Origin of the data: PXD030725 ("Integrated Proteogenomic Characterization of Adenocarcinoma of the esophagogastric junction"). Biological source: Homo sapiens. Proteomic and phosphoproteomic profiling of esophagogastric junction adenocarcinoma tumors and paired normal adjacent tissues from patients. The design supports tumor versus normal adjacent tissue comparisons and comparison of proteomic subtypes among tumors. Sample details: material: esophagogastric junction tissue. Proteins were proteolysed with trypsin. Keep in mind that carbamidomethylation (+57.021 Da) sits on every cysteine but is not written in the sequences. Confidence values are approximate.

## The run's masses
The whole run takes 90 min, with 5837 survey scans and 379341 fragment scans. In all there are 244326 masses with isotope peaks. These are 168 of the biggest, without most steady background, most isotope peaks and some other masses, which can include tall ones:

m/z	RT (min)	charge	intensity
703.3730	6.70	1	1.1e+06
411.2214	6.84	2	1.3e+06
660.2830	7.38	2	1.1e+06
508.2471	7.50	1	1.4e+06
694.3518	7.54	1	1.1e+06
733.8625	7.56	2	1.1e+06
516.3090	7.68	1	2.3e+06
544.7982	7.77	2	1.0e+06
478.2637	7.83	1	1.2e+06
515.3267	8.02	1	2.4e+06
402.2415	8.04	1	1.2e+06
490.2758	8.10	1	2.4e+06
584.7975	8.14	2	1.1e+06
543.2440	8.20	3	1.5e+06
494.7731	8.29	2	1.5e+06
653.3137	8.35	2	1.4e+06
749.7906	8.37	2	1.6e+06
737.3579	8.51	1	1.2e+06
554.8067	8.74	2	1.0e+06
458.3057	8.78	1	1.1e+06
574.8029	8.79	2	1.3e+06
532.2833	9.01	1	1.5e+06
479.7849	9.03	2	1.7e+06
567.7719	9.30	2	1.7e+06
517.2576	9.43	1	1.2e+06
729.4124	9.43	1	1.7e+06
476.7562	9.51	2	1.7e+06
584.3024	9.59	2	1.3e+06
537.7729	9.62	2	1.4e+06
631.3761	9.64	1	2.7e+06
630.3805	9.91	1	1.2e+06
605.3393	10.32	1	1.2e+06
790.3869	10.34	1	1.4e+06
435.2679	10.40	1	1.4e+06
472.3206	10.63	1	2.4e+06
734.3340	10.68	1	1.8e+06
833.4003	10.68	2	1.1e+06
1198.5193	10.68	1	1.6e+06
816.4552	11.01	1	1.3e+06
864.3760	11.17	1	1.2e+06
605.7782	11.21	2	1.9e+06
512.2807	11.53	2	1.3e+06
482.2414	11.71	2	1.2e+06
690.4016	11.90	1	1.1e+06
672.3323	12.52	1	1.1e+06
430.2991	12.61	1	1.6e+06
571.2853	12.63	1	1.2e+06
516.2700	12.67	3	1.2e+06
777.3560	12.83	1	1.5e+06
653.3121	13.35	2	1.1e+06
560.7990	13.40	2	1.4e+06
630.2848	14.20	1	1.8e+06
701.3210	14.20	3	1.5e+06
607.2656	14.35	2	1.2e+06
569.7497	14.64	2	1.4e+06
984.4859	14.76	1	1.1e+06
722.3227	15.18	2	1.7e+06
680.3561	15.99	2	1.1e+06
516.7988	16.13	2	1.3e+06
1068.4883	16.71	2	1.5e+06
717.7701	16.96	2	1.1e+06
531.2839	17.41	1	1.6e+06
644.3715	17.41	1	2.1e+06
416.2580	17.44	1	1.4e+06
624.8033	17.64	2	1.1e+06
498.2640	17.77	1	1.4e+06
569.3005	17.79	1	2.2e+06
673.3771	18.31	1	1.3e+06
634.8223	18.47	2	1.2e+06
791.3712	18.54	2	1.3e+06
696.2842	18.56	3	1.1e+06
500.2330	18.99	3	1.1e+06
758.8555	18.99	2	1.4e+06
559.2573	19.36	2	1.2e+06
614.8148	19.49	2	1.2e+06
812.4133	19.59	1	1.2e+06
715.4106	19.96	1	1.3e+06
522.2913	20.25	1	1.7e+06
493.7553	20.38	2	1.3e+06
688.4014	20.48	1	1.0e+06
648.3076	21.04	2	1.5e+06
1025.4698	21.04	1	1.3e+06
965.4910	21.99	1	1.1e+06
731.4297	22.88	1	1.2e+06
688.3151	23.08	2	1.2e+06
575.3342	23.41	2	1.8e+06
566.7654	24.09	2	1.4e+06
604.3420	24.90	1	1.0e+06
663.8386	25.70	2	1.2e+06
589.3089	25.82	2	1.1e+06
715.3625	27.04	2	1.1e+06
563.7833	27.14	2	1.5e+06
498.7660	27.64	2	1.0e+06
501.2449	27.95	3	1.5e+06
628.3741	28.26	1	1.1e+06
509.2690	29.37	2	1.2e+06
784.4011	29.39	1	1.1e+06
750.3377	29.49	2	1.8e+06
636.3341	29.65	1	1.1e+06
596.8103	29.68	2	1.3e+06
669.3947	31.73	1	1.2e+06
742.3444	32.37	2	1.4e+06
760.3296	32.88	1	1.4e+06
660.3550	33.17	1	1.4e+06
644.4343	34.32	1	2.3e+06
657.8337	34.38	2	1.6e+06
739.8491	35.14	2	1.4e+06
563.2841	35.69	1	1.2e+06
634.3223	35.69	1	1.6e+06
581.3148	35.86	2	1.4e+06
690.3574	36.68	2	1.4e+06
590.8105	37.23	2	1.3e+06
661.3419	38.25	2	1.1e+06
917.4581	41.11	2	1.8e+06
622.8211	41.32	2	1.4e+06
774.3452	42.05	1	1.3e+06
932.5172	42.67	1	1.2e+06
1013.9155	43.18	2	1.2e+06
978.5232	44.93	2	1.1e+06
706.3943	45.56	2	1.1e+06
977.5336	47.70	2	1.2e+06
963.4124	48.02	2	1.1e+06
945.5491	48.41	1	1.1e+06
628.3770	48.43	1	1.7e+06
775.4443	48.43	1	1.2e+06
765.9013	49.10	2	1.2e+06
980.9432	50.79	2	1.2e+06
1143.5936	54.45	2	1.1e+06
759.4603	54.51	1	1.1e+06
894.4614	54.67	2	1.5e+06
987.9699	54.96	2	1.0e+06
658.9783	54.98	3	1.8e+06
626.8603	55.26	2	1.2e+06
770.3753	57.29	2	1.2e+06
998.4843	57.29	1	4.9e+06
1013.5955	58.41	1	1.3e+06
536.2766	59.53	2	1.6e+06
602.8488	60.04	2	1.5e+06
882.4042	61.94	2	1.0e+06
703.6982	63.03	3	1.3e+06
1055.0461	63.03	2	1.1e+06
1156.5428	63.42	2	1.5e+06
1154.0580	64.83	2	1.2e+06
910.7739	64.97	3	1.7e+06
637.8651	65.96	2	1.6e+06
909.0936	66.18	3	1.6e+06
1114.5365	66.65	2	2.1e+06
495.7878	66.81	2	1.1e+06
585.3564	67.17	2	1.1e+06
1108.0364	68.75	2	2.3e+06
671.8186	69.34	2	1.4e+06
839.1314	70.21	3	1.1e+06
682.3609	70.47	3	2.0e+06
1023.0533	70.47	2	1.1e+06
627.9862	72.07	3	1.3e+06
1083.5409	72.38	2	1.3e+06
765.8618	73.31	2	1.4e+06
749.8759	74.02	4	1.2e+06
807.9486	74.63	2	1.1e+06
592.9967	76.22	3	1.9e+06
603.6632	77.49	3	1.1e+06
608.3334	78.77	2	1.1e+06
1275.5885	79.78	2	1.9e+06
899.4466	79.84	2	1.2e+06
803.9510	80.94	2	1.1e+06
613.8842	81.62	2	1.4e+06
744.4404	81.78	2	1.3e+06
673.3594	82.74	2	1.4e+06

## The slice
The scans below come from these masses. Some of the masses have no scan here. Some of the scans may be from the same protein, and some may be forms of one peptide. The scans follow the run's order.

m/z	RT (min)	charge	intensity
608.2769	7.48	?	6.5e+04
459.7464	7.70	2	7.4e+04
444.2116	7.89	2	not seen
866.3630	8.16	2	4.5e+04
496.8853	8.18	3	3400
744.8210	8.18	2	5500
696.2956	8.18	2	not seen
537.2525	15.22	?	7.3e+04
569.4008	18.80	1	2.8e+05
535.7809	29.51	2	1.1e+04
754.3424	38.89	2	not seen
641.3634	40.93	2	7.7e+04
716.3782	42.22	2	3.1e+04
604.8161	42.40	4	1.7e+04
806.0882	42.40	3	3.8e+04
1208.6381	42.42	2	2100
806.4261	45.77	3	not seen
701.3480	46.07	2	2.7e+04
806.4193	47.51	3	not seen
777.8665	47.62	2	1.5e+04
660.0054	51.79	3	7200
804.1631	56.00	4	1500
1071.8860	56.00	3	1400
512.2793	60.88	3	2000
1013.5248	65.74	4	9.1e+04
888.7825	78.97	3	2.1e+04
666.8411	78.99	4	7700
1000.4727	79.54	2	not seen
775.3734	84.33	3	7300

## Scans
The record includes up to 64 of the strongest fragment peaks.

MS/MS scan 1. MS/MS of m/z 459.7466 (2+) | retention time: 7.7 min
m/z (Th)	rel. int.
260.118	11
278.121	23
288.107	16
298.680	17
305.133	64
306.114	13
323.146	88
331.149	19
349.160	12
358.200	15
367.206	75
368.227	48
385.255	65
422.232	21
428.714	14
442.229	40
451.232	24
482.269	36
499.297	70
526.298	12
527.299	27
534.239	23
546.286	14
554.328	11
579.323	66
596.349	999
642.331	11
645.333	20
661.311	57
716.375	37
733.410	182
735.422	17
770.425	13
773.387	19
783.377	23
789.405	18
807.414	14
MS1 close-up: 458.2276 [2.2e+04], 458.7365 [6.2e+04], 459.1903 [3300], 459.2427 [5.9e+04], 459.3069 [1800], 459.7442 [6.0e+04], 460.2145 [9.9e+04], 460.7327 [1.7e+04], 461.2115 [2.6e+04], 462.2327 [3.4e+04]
Ion assignments: 385.255 y(3), 499.297 y(4), 596.349 y(5), 298.680 y(5)++, 733.410 y(6), 367.206 y(6)++, 323.146 b(3), 534.239 b(5), 368.227 y(3)-NH3, 482.269 y(4)-NH3, 579.323 y(5)-NH3, 716.375 y(6)-NH3, 305.133 b(3)-H2O, 306.114 b(3)-NH3, 451.232 prec-NH3++, 349.160 int(HPN)
Possible identities:
1. GQHPNPLR: near certain
Source protein: Platelet-activating factor acetylhydrolase IB subunit alpha1 (PAFAH1B3, Q15102)

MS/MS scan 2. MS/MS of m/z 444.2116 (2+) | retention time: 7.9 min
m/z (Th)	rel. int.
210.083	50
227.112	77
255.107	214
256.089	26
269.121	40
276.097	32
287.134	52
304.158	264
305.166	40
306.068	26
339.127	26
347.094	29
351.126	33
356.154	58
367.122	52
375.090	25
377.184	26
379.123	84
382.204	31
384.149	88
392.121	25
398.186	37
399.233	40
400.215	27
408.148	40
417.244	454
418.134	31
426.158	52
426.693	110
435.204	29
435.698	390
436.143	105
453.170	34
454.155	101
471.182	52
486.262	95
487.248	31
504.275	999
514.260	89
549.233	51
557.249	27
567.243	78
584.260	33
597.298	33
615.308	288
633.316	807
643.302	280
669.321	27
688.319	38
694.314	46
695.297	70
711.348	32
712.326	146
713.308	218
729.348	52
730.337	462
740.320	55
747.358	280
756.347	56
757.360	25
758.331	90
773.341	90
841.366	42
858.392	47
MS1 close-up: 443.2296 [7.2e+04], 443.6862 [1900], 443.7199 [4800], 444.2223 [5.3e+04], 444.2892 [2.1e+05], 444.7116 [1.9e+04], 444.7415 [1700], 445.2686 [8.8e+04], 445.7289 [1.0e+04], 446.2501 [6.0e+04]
Ion assignments: 304.158 y(2), 417.244 y(3), 504.275 y(4), 633.316 y(5), 747.358 y(6), 255.107 b(3), 384.149 b(4), 471.182 b(5), 584.260 b(6), 713.308 b(7), 287.134 y(2)-NH3, 399.233 y(3)-H2O, 400.215 y(3)-NH3, 486.262 y(4)-H2O, 487.248 y(4)-NH3, 615.308 y(5)-H2O, 729.348 y(6)-H2O, 730.337 y(6)-NH3, 367.122 b(4)-NH3, 453.170 b(5)-H2O, 454.155 b(5)-NH3, 567.243 b(6)-NH3, 695.297 b(7)-H2O, 227.112 a(3), 356.154 a(4), 435.204 prec-H2O++, 435.698 prec-NH3++
Possible identities:
1. GT(-18.01)NESLER: very likely
Source protein: Vimentin (VIM, P08670) (or a close relative)

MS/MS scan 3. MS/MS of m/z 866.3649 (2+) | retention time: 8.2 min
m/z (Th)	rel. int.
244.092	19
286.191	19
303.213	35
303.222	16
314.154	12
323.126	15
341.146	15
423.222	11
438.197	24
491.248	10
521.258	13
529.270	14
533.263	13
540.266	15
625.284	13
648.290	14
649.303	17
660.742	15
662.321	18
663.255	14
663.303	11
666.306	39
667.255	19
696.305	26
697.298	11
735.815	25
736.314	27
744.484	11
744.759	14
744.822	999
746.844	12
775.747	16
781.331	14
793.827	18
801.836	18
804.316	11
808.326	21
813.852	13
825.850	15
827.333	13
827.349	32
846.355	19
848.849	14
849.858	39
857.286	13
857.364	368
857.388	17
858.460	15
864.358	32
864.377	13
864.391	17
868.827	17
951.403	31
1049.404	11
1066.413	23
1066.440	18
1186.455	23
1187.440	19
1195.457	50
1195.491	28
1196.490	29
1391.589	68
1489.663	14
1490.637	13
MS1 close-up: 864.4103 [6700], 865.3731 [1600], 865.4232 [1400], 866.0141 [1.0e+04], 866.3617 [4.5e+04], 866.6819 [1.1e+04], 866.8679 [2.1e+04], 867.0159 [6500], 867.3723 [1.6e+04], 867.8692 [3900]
Ion assignments: 303.213 y(2), 533.263 y(4), 662.321 y(5), 864.377 y(7), 951.403 y(8), 1066.440 y(9), 1195.457 y(10), 1391.589 y(12), 696.305 y(12)++, 744.822 y(13)++, 801.836 y(14)++, 244.092 b(2), 341.146 b(3), 438.197 b(4), 666.306 b(6), 781.331 b(7), 286.191 y(2)-NH3, 846.355 y(7)-H2O, 1049.404 y(9)-NH3, 735.815 y(13)-H2O++, 736.314 y(13)-NH3++, 648.290 b(6)-H2O, 857.364 prec-H2O++, 423.222 int(PPVE), 625.284 int(PPVEDS)
Possible identities:
1. ENPPVEDSSDEDDKR: near certain
Source protein: Dolichyl-diphosphooligosaccharide--protein glycosyltransferase subunit STT3B (STT3B, Q8TCJ2)

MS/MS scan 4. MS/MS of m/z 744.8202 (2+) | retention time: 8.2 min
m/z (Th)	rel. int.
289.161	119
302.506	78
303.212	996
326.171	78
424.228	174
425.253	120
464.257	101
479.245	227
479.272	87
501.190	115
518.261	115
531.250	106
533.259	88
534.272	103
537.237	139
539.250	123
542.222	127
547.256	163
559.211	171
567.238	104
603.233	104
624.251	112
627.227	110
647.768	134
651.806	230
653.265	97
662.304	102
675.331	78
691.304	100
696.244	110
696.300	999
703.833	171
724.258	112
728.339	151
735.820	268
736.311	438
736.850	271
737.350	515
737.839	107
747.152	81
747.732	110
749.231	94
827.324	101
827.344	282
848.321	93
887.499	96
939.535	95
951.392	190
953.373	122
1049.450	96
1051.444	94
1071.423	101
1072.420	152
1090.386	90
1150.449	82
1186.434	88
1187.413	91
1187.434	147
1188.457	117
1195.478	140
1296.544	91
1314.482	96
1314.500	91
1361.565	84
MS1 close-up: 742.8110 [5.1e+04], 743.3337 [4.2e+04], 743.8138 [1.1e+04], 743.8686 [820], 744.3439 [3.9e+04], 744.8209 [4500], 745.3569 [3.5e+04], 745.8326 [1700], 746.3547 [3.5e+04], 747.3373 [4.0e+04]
Compared with scan 3, this peptide measures about 243.09 Da lighter. The two peak together, so the shorter may have broken off the longer in the ion source. Recurring here: that scan's y(2), y(4), y(8), y(10) and y(12)++.
Ion assignments: 303.212 y(2), 533.259 y(4), 662.304 y(5), 951.392 y(8), 1195.478 y(10), 647.768 y(11)++, 696.300 y(12)++, 827.344 b(8), 1071.423 b(10), 1186.434 b(11), 1296.544 b(12)-H2O, 735.820 prec-H2O++, 736.311 prec-NH3++, 326.171 int(PVE)
Possible identities:
1. PPVEDSSDEDDKR: near certain
Source protein: Dolichyl-diphosphooligosaccharide--protein glycosyltransferase subunit STT3B (STT3B, Q8TCJ2)

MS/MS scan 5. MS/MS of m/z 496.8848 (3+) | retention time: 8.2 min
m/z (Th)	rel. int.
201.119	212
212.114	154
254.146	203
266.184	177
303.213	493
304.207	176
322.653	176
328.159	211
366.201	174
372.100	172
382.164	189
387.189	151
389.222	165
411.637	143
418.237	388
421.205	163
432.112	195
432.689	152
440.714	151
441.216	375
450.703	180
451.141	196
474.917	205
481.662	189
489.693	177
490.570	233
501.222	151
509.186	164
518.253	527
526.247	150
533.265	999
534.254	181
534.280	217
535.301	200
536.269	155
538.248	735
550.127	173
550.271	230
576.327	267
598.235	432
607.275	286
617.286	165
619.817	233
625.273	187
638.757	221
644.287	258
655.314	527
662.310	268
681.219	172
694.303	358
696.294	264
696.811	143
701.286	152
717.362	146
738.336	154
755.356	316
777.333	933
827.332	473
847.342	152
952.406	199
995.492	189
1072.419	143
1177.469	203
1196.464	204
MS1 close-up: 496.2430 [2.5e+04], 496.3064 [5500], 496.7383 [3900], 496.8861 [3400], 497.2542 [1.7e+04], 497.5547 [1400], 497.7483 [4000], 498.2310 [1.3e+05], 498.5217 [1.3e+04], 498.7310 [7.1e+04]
The same neutral mass as scan 4, in a different charge state and at about the same time. The peaks in common include that scan's b(8), y(2), y(4), y(5) and y(12)++.
Ion assignments: 303.213 y(2), 418.237 y(3), 533.265 y(4), 662.310 y(5), 777.333 y(6), 432.689 y(7)++, 598.235 y(10)++, 696.294 y(12)++, 538.248 b(5), 625.273 b(6), 827.332 b(8), 322.653 y(5)-H2O++, 847.342 y(7)-NH3, 1177.469 y(10)-H2O, 638.757 y(11)-H2O++, 607.275 b(6)-H2O, 694.303 b(7)-H2O, 266.184 a(3)
Possible identities:
1. PPVEDSSDEDDKR: near certain
Source protein: Dolichyl-diphosphooligosaccharide--protein glycosyltransferase subunit STT3B (STT3B, Q8TCJ2)

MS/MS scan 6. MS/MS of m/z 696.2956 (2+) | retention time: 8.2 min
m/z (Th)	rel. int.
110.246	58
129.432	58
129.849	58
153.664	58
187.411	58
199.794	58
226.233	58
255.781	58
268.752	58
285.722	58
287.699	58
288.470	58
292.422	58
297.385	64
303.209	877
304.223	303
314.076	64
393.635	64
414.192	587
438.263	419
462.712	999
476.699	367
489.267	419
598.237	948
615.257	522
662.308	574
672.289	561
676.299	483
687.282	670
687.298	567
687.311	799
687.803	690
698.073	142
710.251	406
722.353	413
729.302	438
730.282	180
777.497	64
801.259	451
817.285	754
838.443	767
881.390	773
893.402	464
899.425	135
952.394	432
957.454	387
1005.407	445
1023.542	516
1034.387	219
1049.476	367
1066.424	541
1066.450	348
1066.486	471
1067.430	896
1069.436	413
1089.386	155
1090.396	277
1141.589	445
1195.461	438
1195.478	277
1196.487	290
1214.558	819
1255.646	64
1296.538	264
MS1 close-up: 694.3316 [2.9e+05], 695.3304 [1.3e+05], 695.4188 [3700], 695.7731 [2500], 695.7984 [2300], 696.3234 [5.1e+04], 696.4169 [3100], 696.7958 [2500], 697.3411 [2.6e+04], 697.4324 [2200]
Compared with scan 4, the neutral mass is about 97.05 Da lighter. The peaks in common include that scan's y(2), y(5) and y(10). Shifted by that mass: that scan's b(8) to 730.282 (b(7) here), b(11) to 1089.386 (b(10) here).
Ion assignments: 303.209 y(2), 662.308 y(5), 1066.424 y(9), 1195.478 y(10), 598.237 y(10)++, 615.257 b(6), 730.282 b(7), 1089.386 b(10), 687.298 prec-H2O++, 687.803 prec-H2O++ 13C, 1196.487 y(10) 13C
Possible identities:
1. PVEDSSDEDDKR: toss-up
Source protein: Dolichyl-diphosphooligosaccharide--protein glycosyltransferase subunit STT3B (STT3B, Q8TCJ2), if the peptide is right

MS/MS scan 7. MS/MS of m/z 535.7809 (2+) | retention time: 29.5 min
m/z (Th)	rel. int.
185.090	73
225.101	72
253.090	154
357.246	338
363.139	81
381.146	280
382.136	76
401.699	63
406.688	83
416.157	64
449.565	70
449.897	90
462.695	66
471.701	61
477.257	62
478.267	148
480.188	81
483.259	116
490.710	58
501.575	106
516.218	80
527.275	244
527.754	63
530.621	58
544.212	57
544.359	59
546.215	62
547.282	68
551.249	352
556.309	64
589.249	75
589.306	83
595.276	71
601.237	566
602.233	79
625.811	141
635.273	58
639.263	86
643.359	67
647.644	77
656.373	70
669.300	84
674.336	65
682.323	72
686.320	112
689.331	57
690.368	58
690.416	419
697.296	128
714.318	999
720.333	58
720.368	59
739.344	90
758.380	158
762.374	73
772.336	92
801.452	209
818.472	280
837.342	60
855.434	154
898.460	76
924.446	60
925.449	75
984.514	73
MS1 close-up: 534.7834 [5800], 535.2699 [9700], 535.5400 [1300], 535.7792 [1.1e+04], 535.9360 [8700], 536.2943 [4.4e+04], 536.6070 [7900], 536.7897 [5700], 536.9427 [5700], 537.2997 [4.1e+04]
Ion assignments: 357.246 y(3), 690.416 y(6), 818.472 y(7), 478.267 y(8)++, 253.090 b(2), 381.146 b(3), 544.212 b(4), 601.237 b(5), 714.318 b(6), 924.446 b(8), 801.452 y(7)-NH3, 363.139 b(3)-H2O, 697.296 b(6)-NH3, 225.101 a(2), 516.218 a(4), 686.320 a(6), 527.275 prec-NH3++
Possible identities:
1. DHQYGLPIK: near certain
Source protein: Nucleolar protein 10 (NOL10, Q9BSC4)

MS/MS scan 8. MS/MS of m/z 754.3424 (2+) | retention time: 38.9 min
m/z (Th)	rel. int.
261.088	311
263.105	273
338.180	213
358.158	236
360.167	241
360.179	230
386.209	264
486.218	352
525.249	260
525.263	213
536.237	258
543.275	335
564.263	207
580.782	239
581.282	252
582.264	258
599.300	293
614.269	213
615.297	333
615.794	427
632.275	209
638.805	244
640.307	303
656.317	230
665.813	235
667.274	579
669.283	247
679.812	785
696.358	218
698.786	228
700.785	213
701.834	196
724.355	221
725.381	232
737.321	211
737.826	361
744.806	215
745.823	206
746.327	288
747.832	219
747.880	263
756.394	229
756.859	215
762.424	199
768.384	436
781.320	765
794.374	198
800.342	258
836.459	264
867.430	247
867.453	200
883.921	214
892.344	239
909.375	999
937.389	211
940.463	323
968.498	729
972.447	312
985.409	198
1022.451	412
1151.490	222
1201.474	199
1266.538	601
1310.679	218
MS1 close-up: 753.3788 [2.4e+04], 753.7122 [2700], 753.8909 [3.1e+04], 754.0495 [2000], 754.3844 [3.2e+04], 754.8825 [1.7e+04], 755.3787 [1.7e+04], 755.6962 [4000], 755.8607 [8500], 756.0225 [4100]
Ion assignments: 536.237 y(4), 667.274 y(5), 781.320 y(6), 909.375 y(7), 1022.451 y(8), 1151.490 y(9), 1266.538 y(10), 486.218 b(4), 599.300 b(5), 972.447 b(8), 615.297 b(10)++, 679.812 b(11)++, 261.088 y(2)-H2O, 892.344 y(7)-NH3, 581.282 b(5)-H2O, 745.823 prec-NH3++, 358.158 int(DEI), 615.794 b(10)++ 13C, 746.327 prec-NH3++ 13C
Possible identities:
1. LQDEIQNMKEEM: near certain
Source protein: Vimentin (VIM, P08670)

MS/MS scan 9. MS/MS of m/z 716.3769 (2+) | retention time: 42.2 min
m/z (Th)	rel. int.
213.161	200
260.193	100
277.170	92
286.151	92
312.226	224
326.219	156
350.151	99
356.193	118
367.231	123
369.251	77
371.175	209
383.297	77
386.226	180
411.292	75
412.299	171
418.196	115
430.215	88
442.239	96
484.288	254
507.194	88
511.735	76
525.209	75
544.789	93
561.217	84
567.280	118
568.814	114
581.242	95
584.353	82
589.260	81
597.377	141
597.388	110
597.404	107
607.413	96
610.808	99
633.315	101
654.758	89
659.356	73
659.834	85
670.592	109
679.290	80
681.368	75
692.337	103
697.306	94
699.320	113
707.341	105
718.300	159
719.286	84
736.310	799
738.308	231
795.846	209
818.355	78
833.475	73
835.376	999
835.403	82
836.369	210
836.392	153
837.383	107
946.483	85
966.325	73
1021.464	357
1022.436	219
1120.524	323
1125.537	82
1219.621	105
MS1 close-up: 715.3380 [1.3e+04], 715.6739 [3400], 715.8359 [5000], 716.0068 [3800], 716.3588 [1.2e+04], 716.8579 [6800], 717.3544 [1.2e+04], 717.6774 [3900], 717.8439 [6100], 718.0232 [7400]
Ion assignments: 350.151 y(3), 679.290 y(6), 736.310 y(7), 835.376 y(8), 418.196 y(8)++, 1021.464 y(9), 1120.524 y(10), 659.834 y(12)++, 213.161 b(2), 312.226 b(3), 411.292 b(4), 597.377 b(5), 561.217 y(5)-NH3, 718.300 y(7)-H2O, 719.286 y(7)-NH3, 818.355 y(8)-NH3, 484.288 int(VVVW)
Possible identities:
1. IVVVWVGTNNHGH: near certain
Source protein: Platelet-activating factor acetylhydrolase IB subunit alpha1 (PAFAH1B3, Q15102)

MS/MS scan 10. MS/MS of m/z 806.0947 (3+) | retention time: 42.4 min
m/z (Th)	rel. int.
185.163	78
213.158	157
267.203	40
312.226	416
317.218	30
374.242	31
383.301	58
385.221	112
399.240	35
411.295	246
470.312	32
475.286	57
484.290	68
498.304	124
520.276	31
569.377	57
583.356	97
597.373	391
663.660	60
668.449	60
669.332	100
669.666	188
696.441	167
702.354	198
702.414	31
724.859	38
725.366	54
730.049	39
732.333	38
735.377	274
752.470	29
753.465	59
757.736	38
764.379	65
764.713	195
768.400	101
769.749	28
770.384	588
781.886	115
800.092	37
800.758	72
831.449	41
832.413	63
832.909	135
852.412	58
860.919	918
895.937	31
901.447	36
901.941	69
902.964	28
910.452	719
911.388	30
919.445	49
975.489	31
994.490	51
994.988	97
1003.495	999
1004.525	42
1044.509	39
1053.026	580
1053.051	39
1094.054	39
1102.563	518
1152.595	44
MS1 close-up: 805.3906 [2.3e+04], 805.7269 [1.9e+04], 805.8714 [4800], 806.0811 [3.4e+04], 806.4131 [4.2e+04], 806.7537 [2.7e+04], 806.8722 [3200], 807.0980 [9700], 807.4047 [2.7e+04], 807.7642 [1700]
Relative to scan 9, the neutral mass is about 984.52 Da heavier. Shared peaks include that scan's b(2), b(3), b(4) and b(5). Shifted by that mass, divided by the ion's charge: that scan's y(8)++ to 910.452 (y(18)++ here).
Ion assignments: 317.218 y(3), 374.242 y(4), 475.286 y(5), 702.414 y(7), 831.449 y(8), 724.859 y(14)++, 781.886 y(15)++, 832.413 y(16)++, 860.919 y(17)++, 910.452 y(18)++, 1003.495 y(19)++, 1053.026 y(20)++, 702.354 y(20)+++, 1102.563 y(21)++, 735.377 y(21)+++, 768.400 y(22)+++, 213.158 b(2), 312.226 b(3), 411.295 b(4), 597.373 b(5), 696.441 b(6), 753.465 b(7), 852.412 y(17)-NH3++, 901.447 y(18)-H2O++, 901.941 y(18)-NH3++, 994.490 y(19)-H2O++, 994.988 y(19)-NH3++, 1044.509 y(20)-NH3++, 1094.054 y(21)-NH3++, 185.163 a(2), 383.301 a(4), 569.377 a(5), 668.449 a(6), 800.092 prec-H2O+++, 385.221 int(VVW), 484.290 int(VVVW), 725.366 y(14)++ 13C
Possible identities:
1. IVVVWVGTNNHGHTAEQVTGGIK: near certain
Source protein: Platelet-activating factor acetylhydrolase IB subunit alpha1 (PAFAH1B3, Q15102)

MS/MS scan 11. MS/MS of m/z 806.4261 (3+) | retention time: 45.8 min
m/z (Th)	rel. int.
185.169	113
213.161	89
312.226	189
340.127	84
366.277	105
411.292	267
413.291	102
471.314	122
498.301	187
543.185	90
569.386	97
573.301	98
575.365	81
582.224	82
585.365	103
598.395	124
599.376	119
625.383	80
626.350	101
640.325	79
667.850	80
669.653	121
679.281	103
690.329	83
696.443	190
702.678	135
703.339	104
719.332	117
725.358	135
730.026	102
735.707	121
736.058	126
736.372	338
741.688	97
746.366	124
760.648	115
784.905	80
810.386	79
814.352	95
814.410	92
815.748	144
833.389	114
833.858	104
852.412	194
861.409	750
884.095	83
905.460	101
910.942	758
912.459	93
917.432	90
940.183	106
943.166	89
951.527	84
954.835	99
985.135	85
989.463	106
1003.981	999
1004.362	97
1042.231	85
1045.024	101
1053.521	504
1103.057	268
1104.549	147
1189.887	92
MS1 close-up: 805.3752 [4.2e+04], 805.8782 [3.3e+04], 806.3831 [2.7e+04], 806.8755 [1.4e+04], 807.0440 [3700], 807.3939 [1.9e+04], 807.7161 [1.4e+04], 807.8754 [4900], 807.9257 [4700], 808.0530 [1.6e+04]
Ion assignments: 667.850 y(13)++, 725.358 y(14)++, 861.409 y(17)++, 910.942 y(18)++, 1003.981 y(19)++, 1053.521 y(20)++, 702.678 y(20)+++, 1103.057 y(21)++, 735.707 y(21)+++, 213.161 b(2), 312.226 b(3), 411.292 b(4), 696.443 b(6), 852.412 y(17)-H2O++, 1045.024 y(20)-NH3++, 951.527 b(9)-NH3, 784.905 b(15)-H2O++
Possible identities:
1. IVVVWVGTNN(+0.98)HGHTAEQVTGGIK: long shot
2. IVVVWVGTN(+0.98)NHGHTAEQVTGGIK: long shot
Source protein: Platelet-activating factor acetylhydrolase IB subunit alpha1 (PAFAH1B3, Q15102), if the peptide is right

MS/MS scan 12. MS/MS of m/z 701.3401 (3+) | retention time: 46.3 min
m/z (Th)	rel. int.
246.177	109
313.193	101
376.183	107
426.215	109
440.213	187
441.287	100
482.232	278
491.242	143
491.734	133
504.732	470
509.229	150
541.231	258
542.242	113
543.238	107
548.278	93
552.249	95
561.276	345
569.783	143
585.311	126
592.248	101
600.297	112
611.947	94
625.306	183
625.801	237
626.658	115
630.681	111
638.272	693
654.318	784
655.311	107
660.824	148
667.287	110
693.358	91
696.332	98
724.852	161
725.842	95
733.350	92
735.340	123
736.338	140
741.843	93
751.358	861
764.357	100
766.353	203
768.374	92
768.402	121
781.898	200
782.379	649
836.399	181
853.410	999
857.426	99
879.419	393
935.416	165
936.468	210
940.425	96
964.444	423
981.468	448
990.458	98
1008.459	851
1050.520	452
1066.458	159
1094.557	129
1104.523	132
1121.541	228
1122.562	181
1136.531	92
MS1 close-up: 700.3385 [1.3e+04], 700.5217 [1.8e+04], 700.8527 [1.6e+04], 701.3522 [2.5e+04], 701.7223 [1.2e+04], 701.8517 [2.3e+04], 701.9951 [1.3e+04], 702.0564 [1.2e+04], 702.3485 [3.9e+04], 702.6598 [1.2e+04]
Ion assignments: 541.231 y(4), 654.318 y(5), 782.379 y(6), 853.410 y(7), 981.468 y(8), 491.242 y(8)++, 1094.557 y(9), 509.229 b(4), 638.272 b(5), 751.358 b(6), 376.183 b(6)++, 879.419 b(7), 440.213 b(7)++, 1008.459 b(8), 504.732 b(8)++, 1121.541 b(9), 561.276 b(9)++, 625.306 b(10)++, 660.824 b(11)++, 724.852 b(12)++, 764.357 y(6)-H2O, 836.399 y(7)-NH3, 964.444 y(8)-NH3, 482.232 y(8)-H2O++, 733.350 b(6)-H2O, 990.458 b(8)-H2O, 1104.523 b(9)-NH3, 625.801 b(10)++ 13C
Possible identities:
1. LHEEEIQELQAQIQEQH: near certain
Source protein: Vimentin (VIM, P08670)

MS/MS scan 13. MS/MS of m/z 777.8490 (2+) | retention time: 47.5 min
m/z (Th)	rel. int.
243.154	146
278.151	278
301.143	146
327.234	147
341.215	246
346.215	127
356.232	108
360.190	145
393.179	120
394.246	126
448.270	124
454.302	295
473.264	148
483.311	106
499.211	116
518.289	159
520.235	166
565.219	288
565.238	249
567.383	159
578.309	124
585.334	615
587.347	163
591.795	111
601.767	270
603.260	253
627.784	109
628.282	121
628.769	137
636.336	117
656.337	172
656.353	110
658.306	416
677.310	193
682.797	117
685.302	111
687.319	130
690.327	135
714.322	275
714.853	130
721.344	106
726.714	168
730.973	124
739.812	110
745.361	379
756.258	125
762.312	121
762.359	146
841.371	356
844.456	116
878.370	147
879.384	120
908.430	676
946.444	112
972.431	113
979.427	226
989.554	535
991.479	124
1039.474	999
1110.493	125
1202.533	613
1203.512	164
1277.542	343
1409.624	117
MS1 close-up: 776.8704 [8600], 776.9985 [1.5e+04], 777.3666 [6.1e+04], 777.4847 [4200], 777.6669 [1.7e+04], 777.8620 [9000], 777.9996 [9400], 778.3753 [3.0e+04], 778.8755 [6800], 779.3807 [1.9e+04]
Ion assignments: 278.151 y(2), 393.179 y(3), 565.238 y(5), 841.371 y(7), 627.784 y(10)++, 677.310 y(11)++, 714.322 b(6), 1277.542 b(11), 628.282 y(10)++ 13C
Possible identities:
1. SNVFEHYLGDDMK: toss-up
Source protein: Dolichyl-diphosphooligosaccharide--protein glycosyltransferase subunit STT3B (STT3B, Q8TCJ2), if the peptide is right

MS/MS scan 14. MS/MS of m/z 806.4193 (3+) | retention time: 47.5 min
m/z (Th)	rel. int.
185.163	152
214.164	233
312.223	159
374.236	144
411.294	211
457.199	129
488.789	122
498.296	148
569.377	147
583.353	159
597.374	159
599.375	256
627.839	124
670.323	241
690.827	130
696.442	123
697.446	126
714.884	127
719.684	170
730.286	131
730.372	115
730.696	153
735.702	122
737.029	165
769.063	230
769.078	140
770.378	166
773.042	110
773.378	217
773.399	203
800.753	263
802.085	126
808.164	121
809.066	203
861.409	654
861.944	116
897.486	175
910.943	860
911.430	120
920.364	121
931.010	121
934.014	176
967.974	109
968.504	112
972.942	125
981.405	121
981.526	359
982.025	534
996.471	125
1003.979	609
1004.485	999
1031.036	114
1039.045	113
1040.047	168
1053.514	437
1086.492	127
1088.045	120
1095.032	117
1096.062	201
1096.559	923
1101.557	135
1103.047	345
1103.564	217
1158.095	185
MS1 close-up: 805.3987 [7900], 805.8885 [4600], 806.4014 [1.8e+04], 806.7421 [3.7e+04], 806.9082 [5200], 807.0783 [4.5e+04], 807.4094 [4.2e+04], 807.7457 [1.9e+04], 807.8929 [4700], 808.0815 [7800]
Ion assignments: 374.236 y(4), 861.409 y(17)++, 910.943 y(18)++, 1003.979 y(19)++, 1053.514 y(20)++, 1103.047 y(21)++, 735.702 y(21)+++, 312.223 b(3), 411.294 b(4), 597.374 b(5), 696.442 b(6), 773.378 y(15)-H2O++, 185.163 a(2), 569.377 a(5), 800.753 prec-NH3+++, 1004.485 y(19)++ 13C
Possible identities:
1. IVVVWVGTNN(+0.98)HGHTAEQVTGGIK: long shot
2. IVVVWVGTN(+0.98)NHGHTAEQVTGGIK: long shot
3. IVVVWVGTNNHGHTAEQ(+0.98)VTGGIK: long shot
Source protein: Platelet-activating factor acetylhydrolase IB subunit alpha1 (PAFAH1B3, Q15102), if the peptide is right

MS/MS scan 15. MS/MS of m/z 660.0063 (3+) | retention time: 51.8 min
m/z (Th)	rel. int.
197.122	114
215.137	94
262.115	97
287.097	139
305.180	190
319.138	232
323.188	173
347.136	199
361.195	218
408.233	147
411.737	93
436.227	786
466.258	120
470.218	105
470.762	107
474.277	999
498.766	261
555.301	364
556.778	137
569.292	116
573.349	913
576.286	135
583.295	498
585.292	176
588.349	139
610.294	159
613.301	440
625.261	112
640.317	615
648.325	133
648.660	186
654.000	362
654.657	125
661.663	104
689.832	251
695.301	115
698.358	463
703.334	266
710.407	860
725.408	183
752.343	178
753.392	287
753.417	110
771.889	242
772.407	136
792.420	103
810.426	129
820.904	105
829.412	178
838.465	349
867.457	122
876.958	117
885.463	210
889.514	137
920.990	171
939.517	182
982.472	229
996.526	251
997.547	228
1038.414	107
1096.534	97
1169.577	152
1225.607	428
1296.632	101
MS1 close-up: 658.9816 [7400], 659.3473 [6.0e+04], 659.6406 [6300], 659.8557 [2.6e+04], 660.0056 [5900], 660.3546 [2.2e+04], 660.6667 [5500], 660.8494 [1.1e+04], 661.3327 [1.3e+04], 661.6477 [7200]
Ion assignments: 361.195 y(2), 474.277 y(3), 573.349 y(4), 710.407 y(5), 838.465 y(6), 939.517 y(7), 996.526 y(8), 498.766 y(8)++, 1225.607 y(11), 613.301 y(11)++, 698.358 y(13)++, 771.889 y(14)++, 885.463 y(16)++, 920.990 y(17)++, 436.227 b(4), 583.295 b(5), 640.317 b(6), 753.392 b(7), 810.426 b(8), 867.457 b(9), 982.472 b(10), 703.334 b(14)++, 576.286 y(10)-NH3++, 876.958 y(16)-NH3++, 792.420 b(8)-H2O, 408.233 a(4), 555.301 a(5), 725.408 a(7), 654.000 prec-H2O+++, 262.115 int(NF), 287.097 int(GGDG), 319.138 int(NFG)
Possible identities:
1. HALNFGIGGDGTQHVLWR: near certain
Source protein: Platelet-activating factor acetylhydrolase IB subunit alpha1 (PAFAH1B3, Q15102)

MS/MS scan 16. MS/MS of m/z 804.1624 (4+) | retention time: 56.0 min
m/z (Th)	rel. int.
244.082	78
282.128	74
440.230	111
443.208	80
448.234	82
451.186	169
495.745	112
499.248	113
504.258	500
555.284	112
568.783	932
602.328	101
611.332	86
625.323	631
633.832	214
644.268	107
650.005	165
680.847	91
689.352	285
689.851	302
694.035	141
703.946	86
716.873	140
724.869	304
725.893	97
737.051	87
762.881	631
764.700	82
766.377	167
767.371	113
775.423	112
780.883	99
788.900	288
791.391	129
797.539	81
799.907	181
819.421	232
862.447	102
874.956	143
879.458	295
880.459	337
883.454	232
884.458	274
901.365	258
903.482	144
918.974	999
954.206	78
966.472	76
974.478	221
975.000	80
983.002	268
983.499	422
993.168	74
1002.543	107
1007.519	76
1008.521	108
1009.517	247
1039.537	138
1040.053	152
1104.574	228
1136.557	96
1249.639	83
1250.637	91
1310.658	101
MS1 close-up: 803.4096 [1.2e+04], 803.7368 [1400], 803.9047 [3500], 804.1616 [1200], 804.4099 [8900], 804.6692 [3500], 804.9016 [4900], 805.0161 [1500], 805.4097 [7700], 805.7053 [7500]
Ion assignments: 448.234 y(4), 775.423 y(7), 903.482 y(8), 1002.543 y(9), 762.881 y(13)++, 819.421 y(14)++, 883.454 y(15)++, 918.974 y(16)++, 983.002 y(17)++, 1039.537 y(18)++, 766.377 b(6), 879.458 b(7), 440.230 b(7)++, 1007.519 b(8), 504.258 b(8)++, 1136.557 b(9), 568.783 b(9)++, 1249.639 b(10), 625.323 b(10)++, 689.352 b(11)++, 724.869 b(12)++, 788.900 b(13)++, 1250.637 y(11)-NH3, 689.851 y(12)-H2O++, 874.956 y(15)-NH3++, 974.478 y(17)-NH3++, 495.745 b(8)-NH3++, 680.847 b(11)-NH3++, 799.907 prec-NH3++++, 499.248 int(QELQ), 983.499 y(17)++ 13C
Possible identities:
1. KLHEEEIQELQAQIQEQHVQIDVDVSK: near certain
Source protein: Vimentin (VIM, P08670)

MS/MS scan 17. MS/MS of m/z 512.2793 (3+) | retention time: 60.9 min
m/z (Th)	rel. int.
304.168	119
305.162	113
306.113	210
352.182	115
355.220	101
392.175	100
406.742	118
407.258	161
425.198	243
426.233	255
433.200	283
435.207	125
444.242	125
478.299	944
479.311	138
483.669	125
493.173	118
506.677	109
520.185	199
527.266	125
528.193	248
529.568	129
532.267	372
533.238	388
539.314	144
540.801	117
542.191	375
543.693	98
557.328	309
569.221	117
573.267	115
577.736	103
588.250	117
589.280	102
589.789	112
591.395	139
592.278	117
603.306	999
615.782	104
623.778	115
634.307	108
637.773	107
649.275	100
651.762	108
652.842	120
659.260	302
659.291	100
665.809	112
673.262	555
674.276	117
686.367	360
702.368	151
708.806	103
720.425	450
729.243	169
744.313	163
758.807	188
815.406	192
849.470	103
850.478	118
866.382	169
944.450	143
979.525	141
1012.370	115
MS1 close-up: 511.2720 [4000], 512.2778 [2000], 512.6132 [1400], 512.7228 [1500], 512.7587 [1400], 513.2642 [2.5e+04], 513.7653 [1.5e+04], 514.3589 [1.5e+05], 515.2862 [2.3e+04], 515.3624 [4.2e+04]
Ion assignments: 407.258 y(3), 478.299 y(4), 720.425 y(6), 849.470 y(7), 444.242 b(4), 557.328 b(5), 686.367 b(6), 815.406 b(7), 944.450 b(8), 426.233 b(4)-H2O, 539.314 b(5)-H2O
Possible identities:
1. KVESLQ(+0.98)EEIAFLK: near certain
Source protein: Vimentin (VIM, P08670)

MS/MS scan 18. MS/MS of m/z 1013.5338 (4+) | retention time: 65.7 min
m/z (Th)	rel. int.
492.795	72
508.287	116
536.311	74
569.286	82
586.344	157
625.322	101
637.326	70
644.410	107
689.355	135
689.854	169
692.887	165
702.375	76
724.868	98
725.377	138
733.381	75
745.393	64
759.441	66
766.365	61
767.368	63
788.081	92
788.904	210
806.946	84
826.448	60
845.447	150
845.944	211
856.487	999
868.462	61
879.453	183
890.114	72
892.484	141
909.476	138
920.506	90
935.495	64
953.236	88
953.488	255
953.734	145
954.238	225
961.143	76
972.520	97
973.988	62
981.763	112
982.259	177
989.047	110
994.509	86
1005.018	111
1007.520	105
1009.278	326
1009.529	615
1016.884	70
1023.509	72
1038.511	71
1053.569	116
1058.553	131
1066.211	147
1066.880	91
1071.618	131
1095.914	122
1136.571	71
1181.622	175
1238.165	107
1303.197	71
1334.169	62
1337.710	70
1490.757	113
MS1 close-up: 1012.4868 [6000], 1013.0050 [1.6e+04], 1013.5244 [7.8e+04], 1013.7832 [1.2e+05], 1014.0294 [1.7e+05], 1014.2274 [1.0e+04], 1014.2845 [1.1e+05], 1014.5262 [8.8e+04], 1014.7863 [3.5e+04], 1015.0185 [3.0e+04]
Relative to scan 16, this peptide measures about 837.49 Da heavier. The peaks in common include that scan's b(6), b(7), b(8), b(9), b(10)++, b(11)++, b(12)++ and b(13)++. Moved by the same mass, divided by the ion's charge: scan 16's y(13)++ to 1181.622 (y(21)++ here), y(14)++ to 1238.165 (y(22)++ here), y(16)++ to 1337.710 (y(24)++ here).
Ion assignments: 644.410 y(6), 759.441 y(7), 856.487 y(8), 492.795 y(9)++, 1071.618 y(10), 536.311 y(10)++, 692.887 y(13)++, 806.946 y(15)++, 920.506 y(17)++, 989.047 y(18)++, 702.375 y(19)+++, 745.393 y(20)+++, 1181.622 y(21)++, 788.081 y(21)+++, 1238.165 y(22)++, 868.462 y(23)+++, 1337.710 y(24)++, 972.520 y(26)+++, 1095.914 y(29)+++, 953.236 y(33)++++, 508.287 b(4), 637.326 b(5), 766.365 b(6), 879.453 b(7), 1007.520 b(8), 1136.571 b(9), 625.322 b(10)++, 689.355 b(11)++, 724.868 b(12)++, 788.904 b(13)++, 845.447 b(14)++, 909.476 b(15)++, 973.988 b(16)++, 1334.169 b(22)++, 961.143 b(24)+++, 1490.757 b(25)++, 1009.278 prec-NH3++++, 689.854 b(11)++ 13C, 845.944 b(14)++ 13C, 953.488 y(33)++++ 13C, 953.734 y(33)++++ 13C2, 1009.529 prec-NH3++++ 13C
Possible identities:
1. KLHEEEIQELQAQIQEQHVQIDVDVSKPDLTAALR: near certain
Source protein: Vimentin (VIM, P08670)

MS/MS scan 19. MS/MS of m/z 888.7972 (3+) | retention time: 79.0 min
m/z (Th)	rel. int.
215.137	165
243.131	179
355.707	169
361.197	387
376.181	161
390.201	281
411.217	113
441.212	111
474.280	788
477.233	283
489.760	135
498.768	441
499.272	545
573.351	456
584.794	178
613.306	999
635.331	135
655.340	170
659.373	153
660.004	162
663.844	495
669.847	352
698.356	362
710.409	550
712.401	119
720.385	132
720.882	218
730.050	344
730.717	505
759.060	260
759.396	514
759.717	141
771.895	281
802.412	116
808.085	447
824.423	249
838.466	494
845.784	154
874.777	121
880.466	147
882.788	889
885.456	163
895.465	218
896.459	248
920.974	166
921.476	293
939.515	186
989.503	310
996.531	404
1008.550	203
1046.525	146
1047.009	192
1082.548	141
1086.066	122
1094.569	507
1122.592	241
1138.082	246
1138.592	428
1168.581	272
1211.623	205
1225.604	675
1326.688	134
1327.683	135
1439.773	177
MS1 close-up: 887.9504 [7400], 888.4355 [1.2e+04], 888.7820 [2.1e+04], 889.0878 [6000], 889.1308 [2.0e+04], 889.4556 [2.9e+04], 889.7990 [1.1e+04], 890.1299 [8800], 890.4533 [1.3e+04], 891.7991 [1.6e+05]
Compared with scan 15, the neutral mass is about 686.37 Da heavier. Recurring here: scan 15's y(8), y(8)++, y(11), y(11)++, y(13)++, y(14)++, y(16)++ and y(17)++. Shifted by that mass: that scan's b(4) to 1122.592 (b(10) here), b(6) to 1326.688 (b(12) here), b(7) to 1439.773 (b(13) here).
Ion assignments: 361.197 y(2), 474.280 y(3), 573.351 y(4), 710.409 y(5), 355.707 y(5)++, 838.466 y(6), 939.515 y(7), 996.531 y(8), 498.768 y(8)++, 1168.581 y(10), 584.794 y(10)++, 1225.604 y(11), 613.306 y(11)++, 669.847 y(12)++, 698.356 y(13)++, 771.895 y(14)++, 885.456 y(16)++, 920.974 y(17)++, 989.503 y(18)++, 1094.569 y(20)++, 1138.082 y(21)++, 759.060 y(21)+++, 1211.623 y(22)++, 808.085 y(22)+++, 243.131 b(2), 390.201 b(3), 477.233 b(4), 824.423 b(7), 895.465 b(8), 1008.550 b(9), 1122.592 b(10), 635.331 b(11)++, 1326.688 b(12), 663.844 b(12)++, 1439.773 b(13), 720.385 b(13)++, 489.760 y(8)-H2O++, 1086.066 y(20)-NH3++, 215.137 a(2), 882.788 prec-H2O+++, 499.272 y(8)++ 13C, 720.882 b(13)++ 13C, 759.396 y(21)+++ 13C, 921.476 y(17)++ 13C, 1138.592 y(21)++ 13C, 1327.683 b(12) 13C
Possible identities:
1. ELFSPLHALNFGIGGDGTQHVLWR: near certain
Source protein: Platelet-activating factor acetylhydrolase IB subunit alpha1 (PAFAH1B3, Q15102)

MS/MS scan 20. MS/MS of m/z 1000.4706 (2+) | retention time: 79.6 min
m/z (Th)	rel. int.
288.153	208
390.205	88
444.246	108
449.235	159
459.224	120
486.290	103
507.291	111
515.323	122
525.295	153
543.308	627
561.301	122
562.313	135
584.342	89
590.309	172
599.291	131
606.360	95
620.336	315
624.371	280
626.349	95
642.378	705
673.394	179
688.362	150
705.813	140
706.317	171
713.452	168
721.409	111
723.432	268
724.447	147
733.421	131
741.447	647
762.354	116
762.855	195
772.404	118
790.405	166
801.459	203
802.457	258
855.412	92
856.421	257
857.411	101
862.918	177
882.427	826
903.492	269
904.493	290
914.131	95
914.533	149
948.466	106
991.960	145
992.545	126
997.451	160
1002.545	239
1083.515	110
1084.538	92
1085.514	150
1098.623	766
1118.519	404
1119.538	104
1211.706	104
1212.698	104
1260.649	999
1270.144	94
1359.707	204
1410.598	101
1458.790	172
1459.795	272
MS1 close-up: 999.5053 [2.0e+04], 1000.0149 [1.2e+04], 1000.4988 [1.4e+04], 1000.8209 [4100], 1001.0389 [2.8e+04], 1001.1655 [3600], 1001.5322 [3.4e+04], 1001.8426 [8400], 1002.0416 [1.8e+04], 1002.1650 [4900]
Ion assignments: 599.291 y(4), 882.427 y(6), 997.451 y(7), 1410.598 y(10), 705.813 y(10)++, 762.354 y(11)++, 590.309 b(5), 856.421 b(7), 1118.519 b(9), 459.224 b(4)-H2O, 991.960 prec-NH3++, 706.317 y(10)++ 13C, 762.855 y(11)++ 13C
Possible identities:
1. FESIIHEFDPWFNYR: very likely
Source protein: Dolichyl-diphosphooligosaccharide--protein glycosyltransferase subunit STT3B (STT3B, Q8TCJ2)
Apparently also in the isolation window: SSLVGVVVPDTDVLPSFAAK, 2+, precursor 1001.05. Ions: 288.153 b(3), 444.246 b(5), 543.308 b(6), 620.336 y(6), 642.378 b(7), 733.421 y(7), 741.447 b(8), 1260.649 y(12), 1359.707 y(13)

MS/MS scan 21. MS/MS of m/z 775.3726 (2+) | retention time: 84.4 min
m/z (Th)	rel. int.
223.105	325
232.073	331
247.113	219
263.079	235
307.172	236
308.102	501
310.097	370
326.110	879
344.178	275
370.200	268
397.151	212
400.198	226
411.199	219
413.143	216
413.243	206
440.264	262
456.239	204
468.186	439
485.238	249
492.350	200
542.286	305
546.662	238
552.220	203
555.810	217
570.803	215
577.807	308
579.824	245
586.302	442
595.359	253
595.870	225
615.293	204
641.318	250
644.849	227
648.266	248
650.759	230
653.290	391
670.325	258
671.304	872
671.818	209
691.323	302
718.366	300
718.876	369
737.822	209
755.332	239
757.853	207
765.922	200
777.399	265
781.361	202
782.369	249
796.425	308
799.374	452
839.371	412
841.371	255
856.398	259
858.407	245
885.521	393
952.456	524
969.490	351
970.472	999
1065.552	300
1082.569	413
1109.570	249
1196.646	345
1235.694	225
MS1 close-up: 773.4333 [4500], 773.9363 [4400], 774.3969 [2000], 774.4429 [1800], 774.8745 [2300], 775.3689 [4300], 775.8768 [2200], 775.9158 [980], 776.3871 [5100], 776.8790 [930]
Ion assignments: 397.151 y(3), 468.186 y(4), 671.304 b(5), 799.374 b(7), 856.398 b(8), 969.490 b(9), 1082.569 b(10), 411.199 b(3)-H2O, 781.361 b(7)-H2O, 839.371 b(8)-NH3, 952.456 b(9)-NH3, 1065.552 b(10)-NH3
Possible identities:
1. ELWNQGAGLLAACF: very likely
Source protein: Dolichyl-diphosphooligosaccharide--protein glycosyltransferase subunit STT3B (STT3B, Q8TCJ2)

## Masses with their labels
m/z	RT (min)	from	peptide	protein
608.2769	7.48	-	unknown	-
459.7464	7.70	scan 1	GQHPNPLR	PAFAH1B3
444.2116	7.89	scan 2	GT(-18.01)NESLER	VIM (or a close relative)
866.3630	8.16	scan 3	ENPPVEDSSDEDDKR	STT3B
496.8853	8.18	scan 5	PPVEDSSDEDDKR	STT3B
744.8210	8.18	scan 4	PPVEDSSDEDDKR	STT3B
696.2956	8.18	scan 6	PVEDSSDEDDKR (uncertain)	STT3B, if the peptide is right
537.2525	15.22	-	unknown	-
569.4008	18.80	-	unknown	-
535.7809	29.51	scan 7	DHQYGLPIK	NOL10
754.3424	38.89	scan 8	LQDEIQNMKEEM	VIM
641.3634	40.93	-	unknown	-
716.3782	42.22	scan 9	IVVVWVGTNNHGH	PAFAH1B3
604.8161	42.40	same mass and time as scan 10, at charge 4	IVVVWVGTNNHGHTAEQVTGGIK	PAFAH1B3
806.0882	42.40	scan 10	IVVVWVGTNNHGHTAEQVTGGIK	PAFAH1B3
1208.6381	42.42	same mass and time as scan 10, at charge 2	IVVVWVGTNNHGHTAEQVTGGIK	PAFAH1B3
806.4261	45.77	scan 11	IVVVWVGTNN(+0.98)HGHTAEQVTGGIK (only a guess)	PAFAH1B3, if the peptide is right
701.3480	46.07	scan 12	LHEEEIQELQAQIQEQH	VIM
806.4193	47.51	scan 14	IVVVWVGTNN(+0.98)HGHTAEQVTGGIK (only a guess)	PAFAH1B3, if the peptide is right
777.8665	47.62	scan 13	SNVFEHYLGDDMK (uncertain)	STT3B, if the peptide is right
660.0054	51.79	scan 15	HALNFGIGGDGTQHVLWR	PAFAH1B3
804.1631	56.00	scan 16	KLHEEEIQELQAQIQEQHVQIDVDVSK	VIM
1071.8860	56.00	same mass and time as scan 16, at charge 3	KLHEEEIQELQAQIQEQHVQIDVDVSK	VIM
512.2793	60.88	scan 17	KVESLQ(+0.98)EEIAFLK	VIM
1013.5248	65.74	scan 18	KLHEEEIQELQAQIQEQHVQIDVDVSKPDLTAALR	VIM
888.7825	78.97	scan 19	ELFSPLHALNFGIGGDGTQHVLWR	PAFAH1B3
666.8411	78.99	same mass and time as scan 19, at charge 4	ELFSPLHALNFGIGGDGTQHVLWR	PAFAH1B3
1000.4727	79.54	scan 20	FESIIHEFDPWFNYR	STT3B
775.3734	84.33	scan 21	ELWNQGAGLLAACF	STT3B

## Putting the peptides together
- Scans 1, 9, 10, 15 and 19: 5 peptides of Platelet-activating factor acetylhydrolase IB subunit alpha1 (PAFAH1B3, Q15102). These scans cover residues 60-83, 96-118 and 142-149 of its 231 residues. Scans 11 and 14 may belong here too.
- Scans 2, 8, 12, 16, 17 and 18: 6 peptides of Vimentin (VIM, P08670). These scans cover residues 223-270, 335-342 and 365-376 of its 466 residues. 1 of the peptides could also come from a close relative.
- Scans 3, 4, 5, 20 and 21: 4 peptides of Dolichyl-diphosphooligosaccharide--protein glycosyltransferase subunit STT3B (STT3B, Q8TCJ2). These scans cover residues 95-109, 191-204 and 491-505 of its 826 residues. Scans 6 and 13 may belong here too.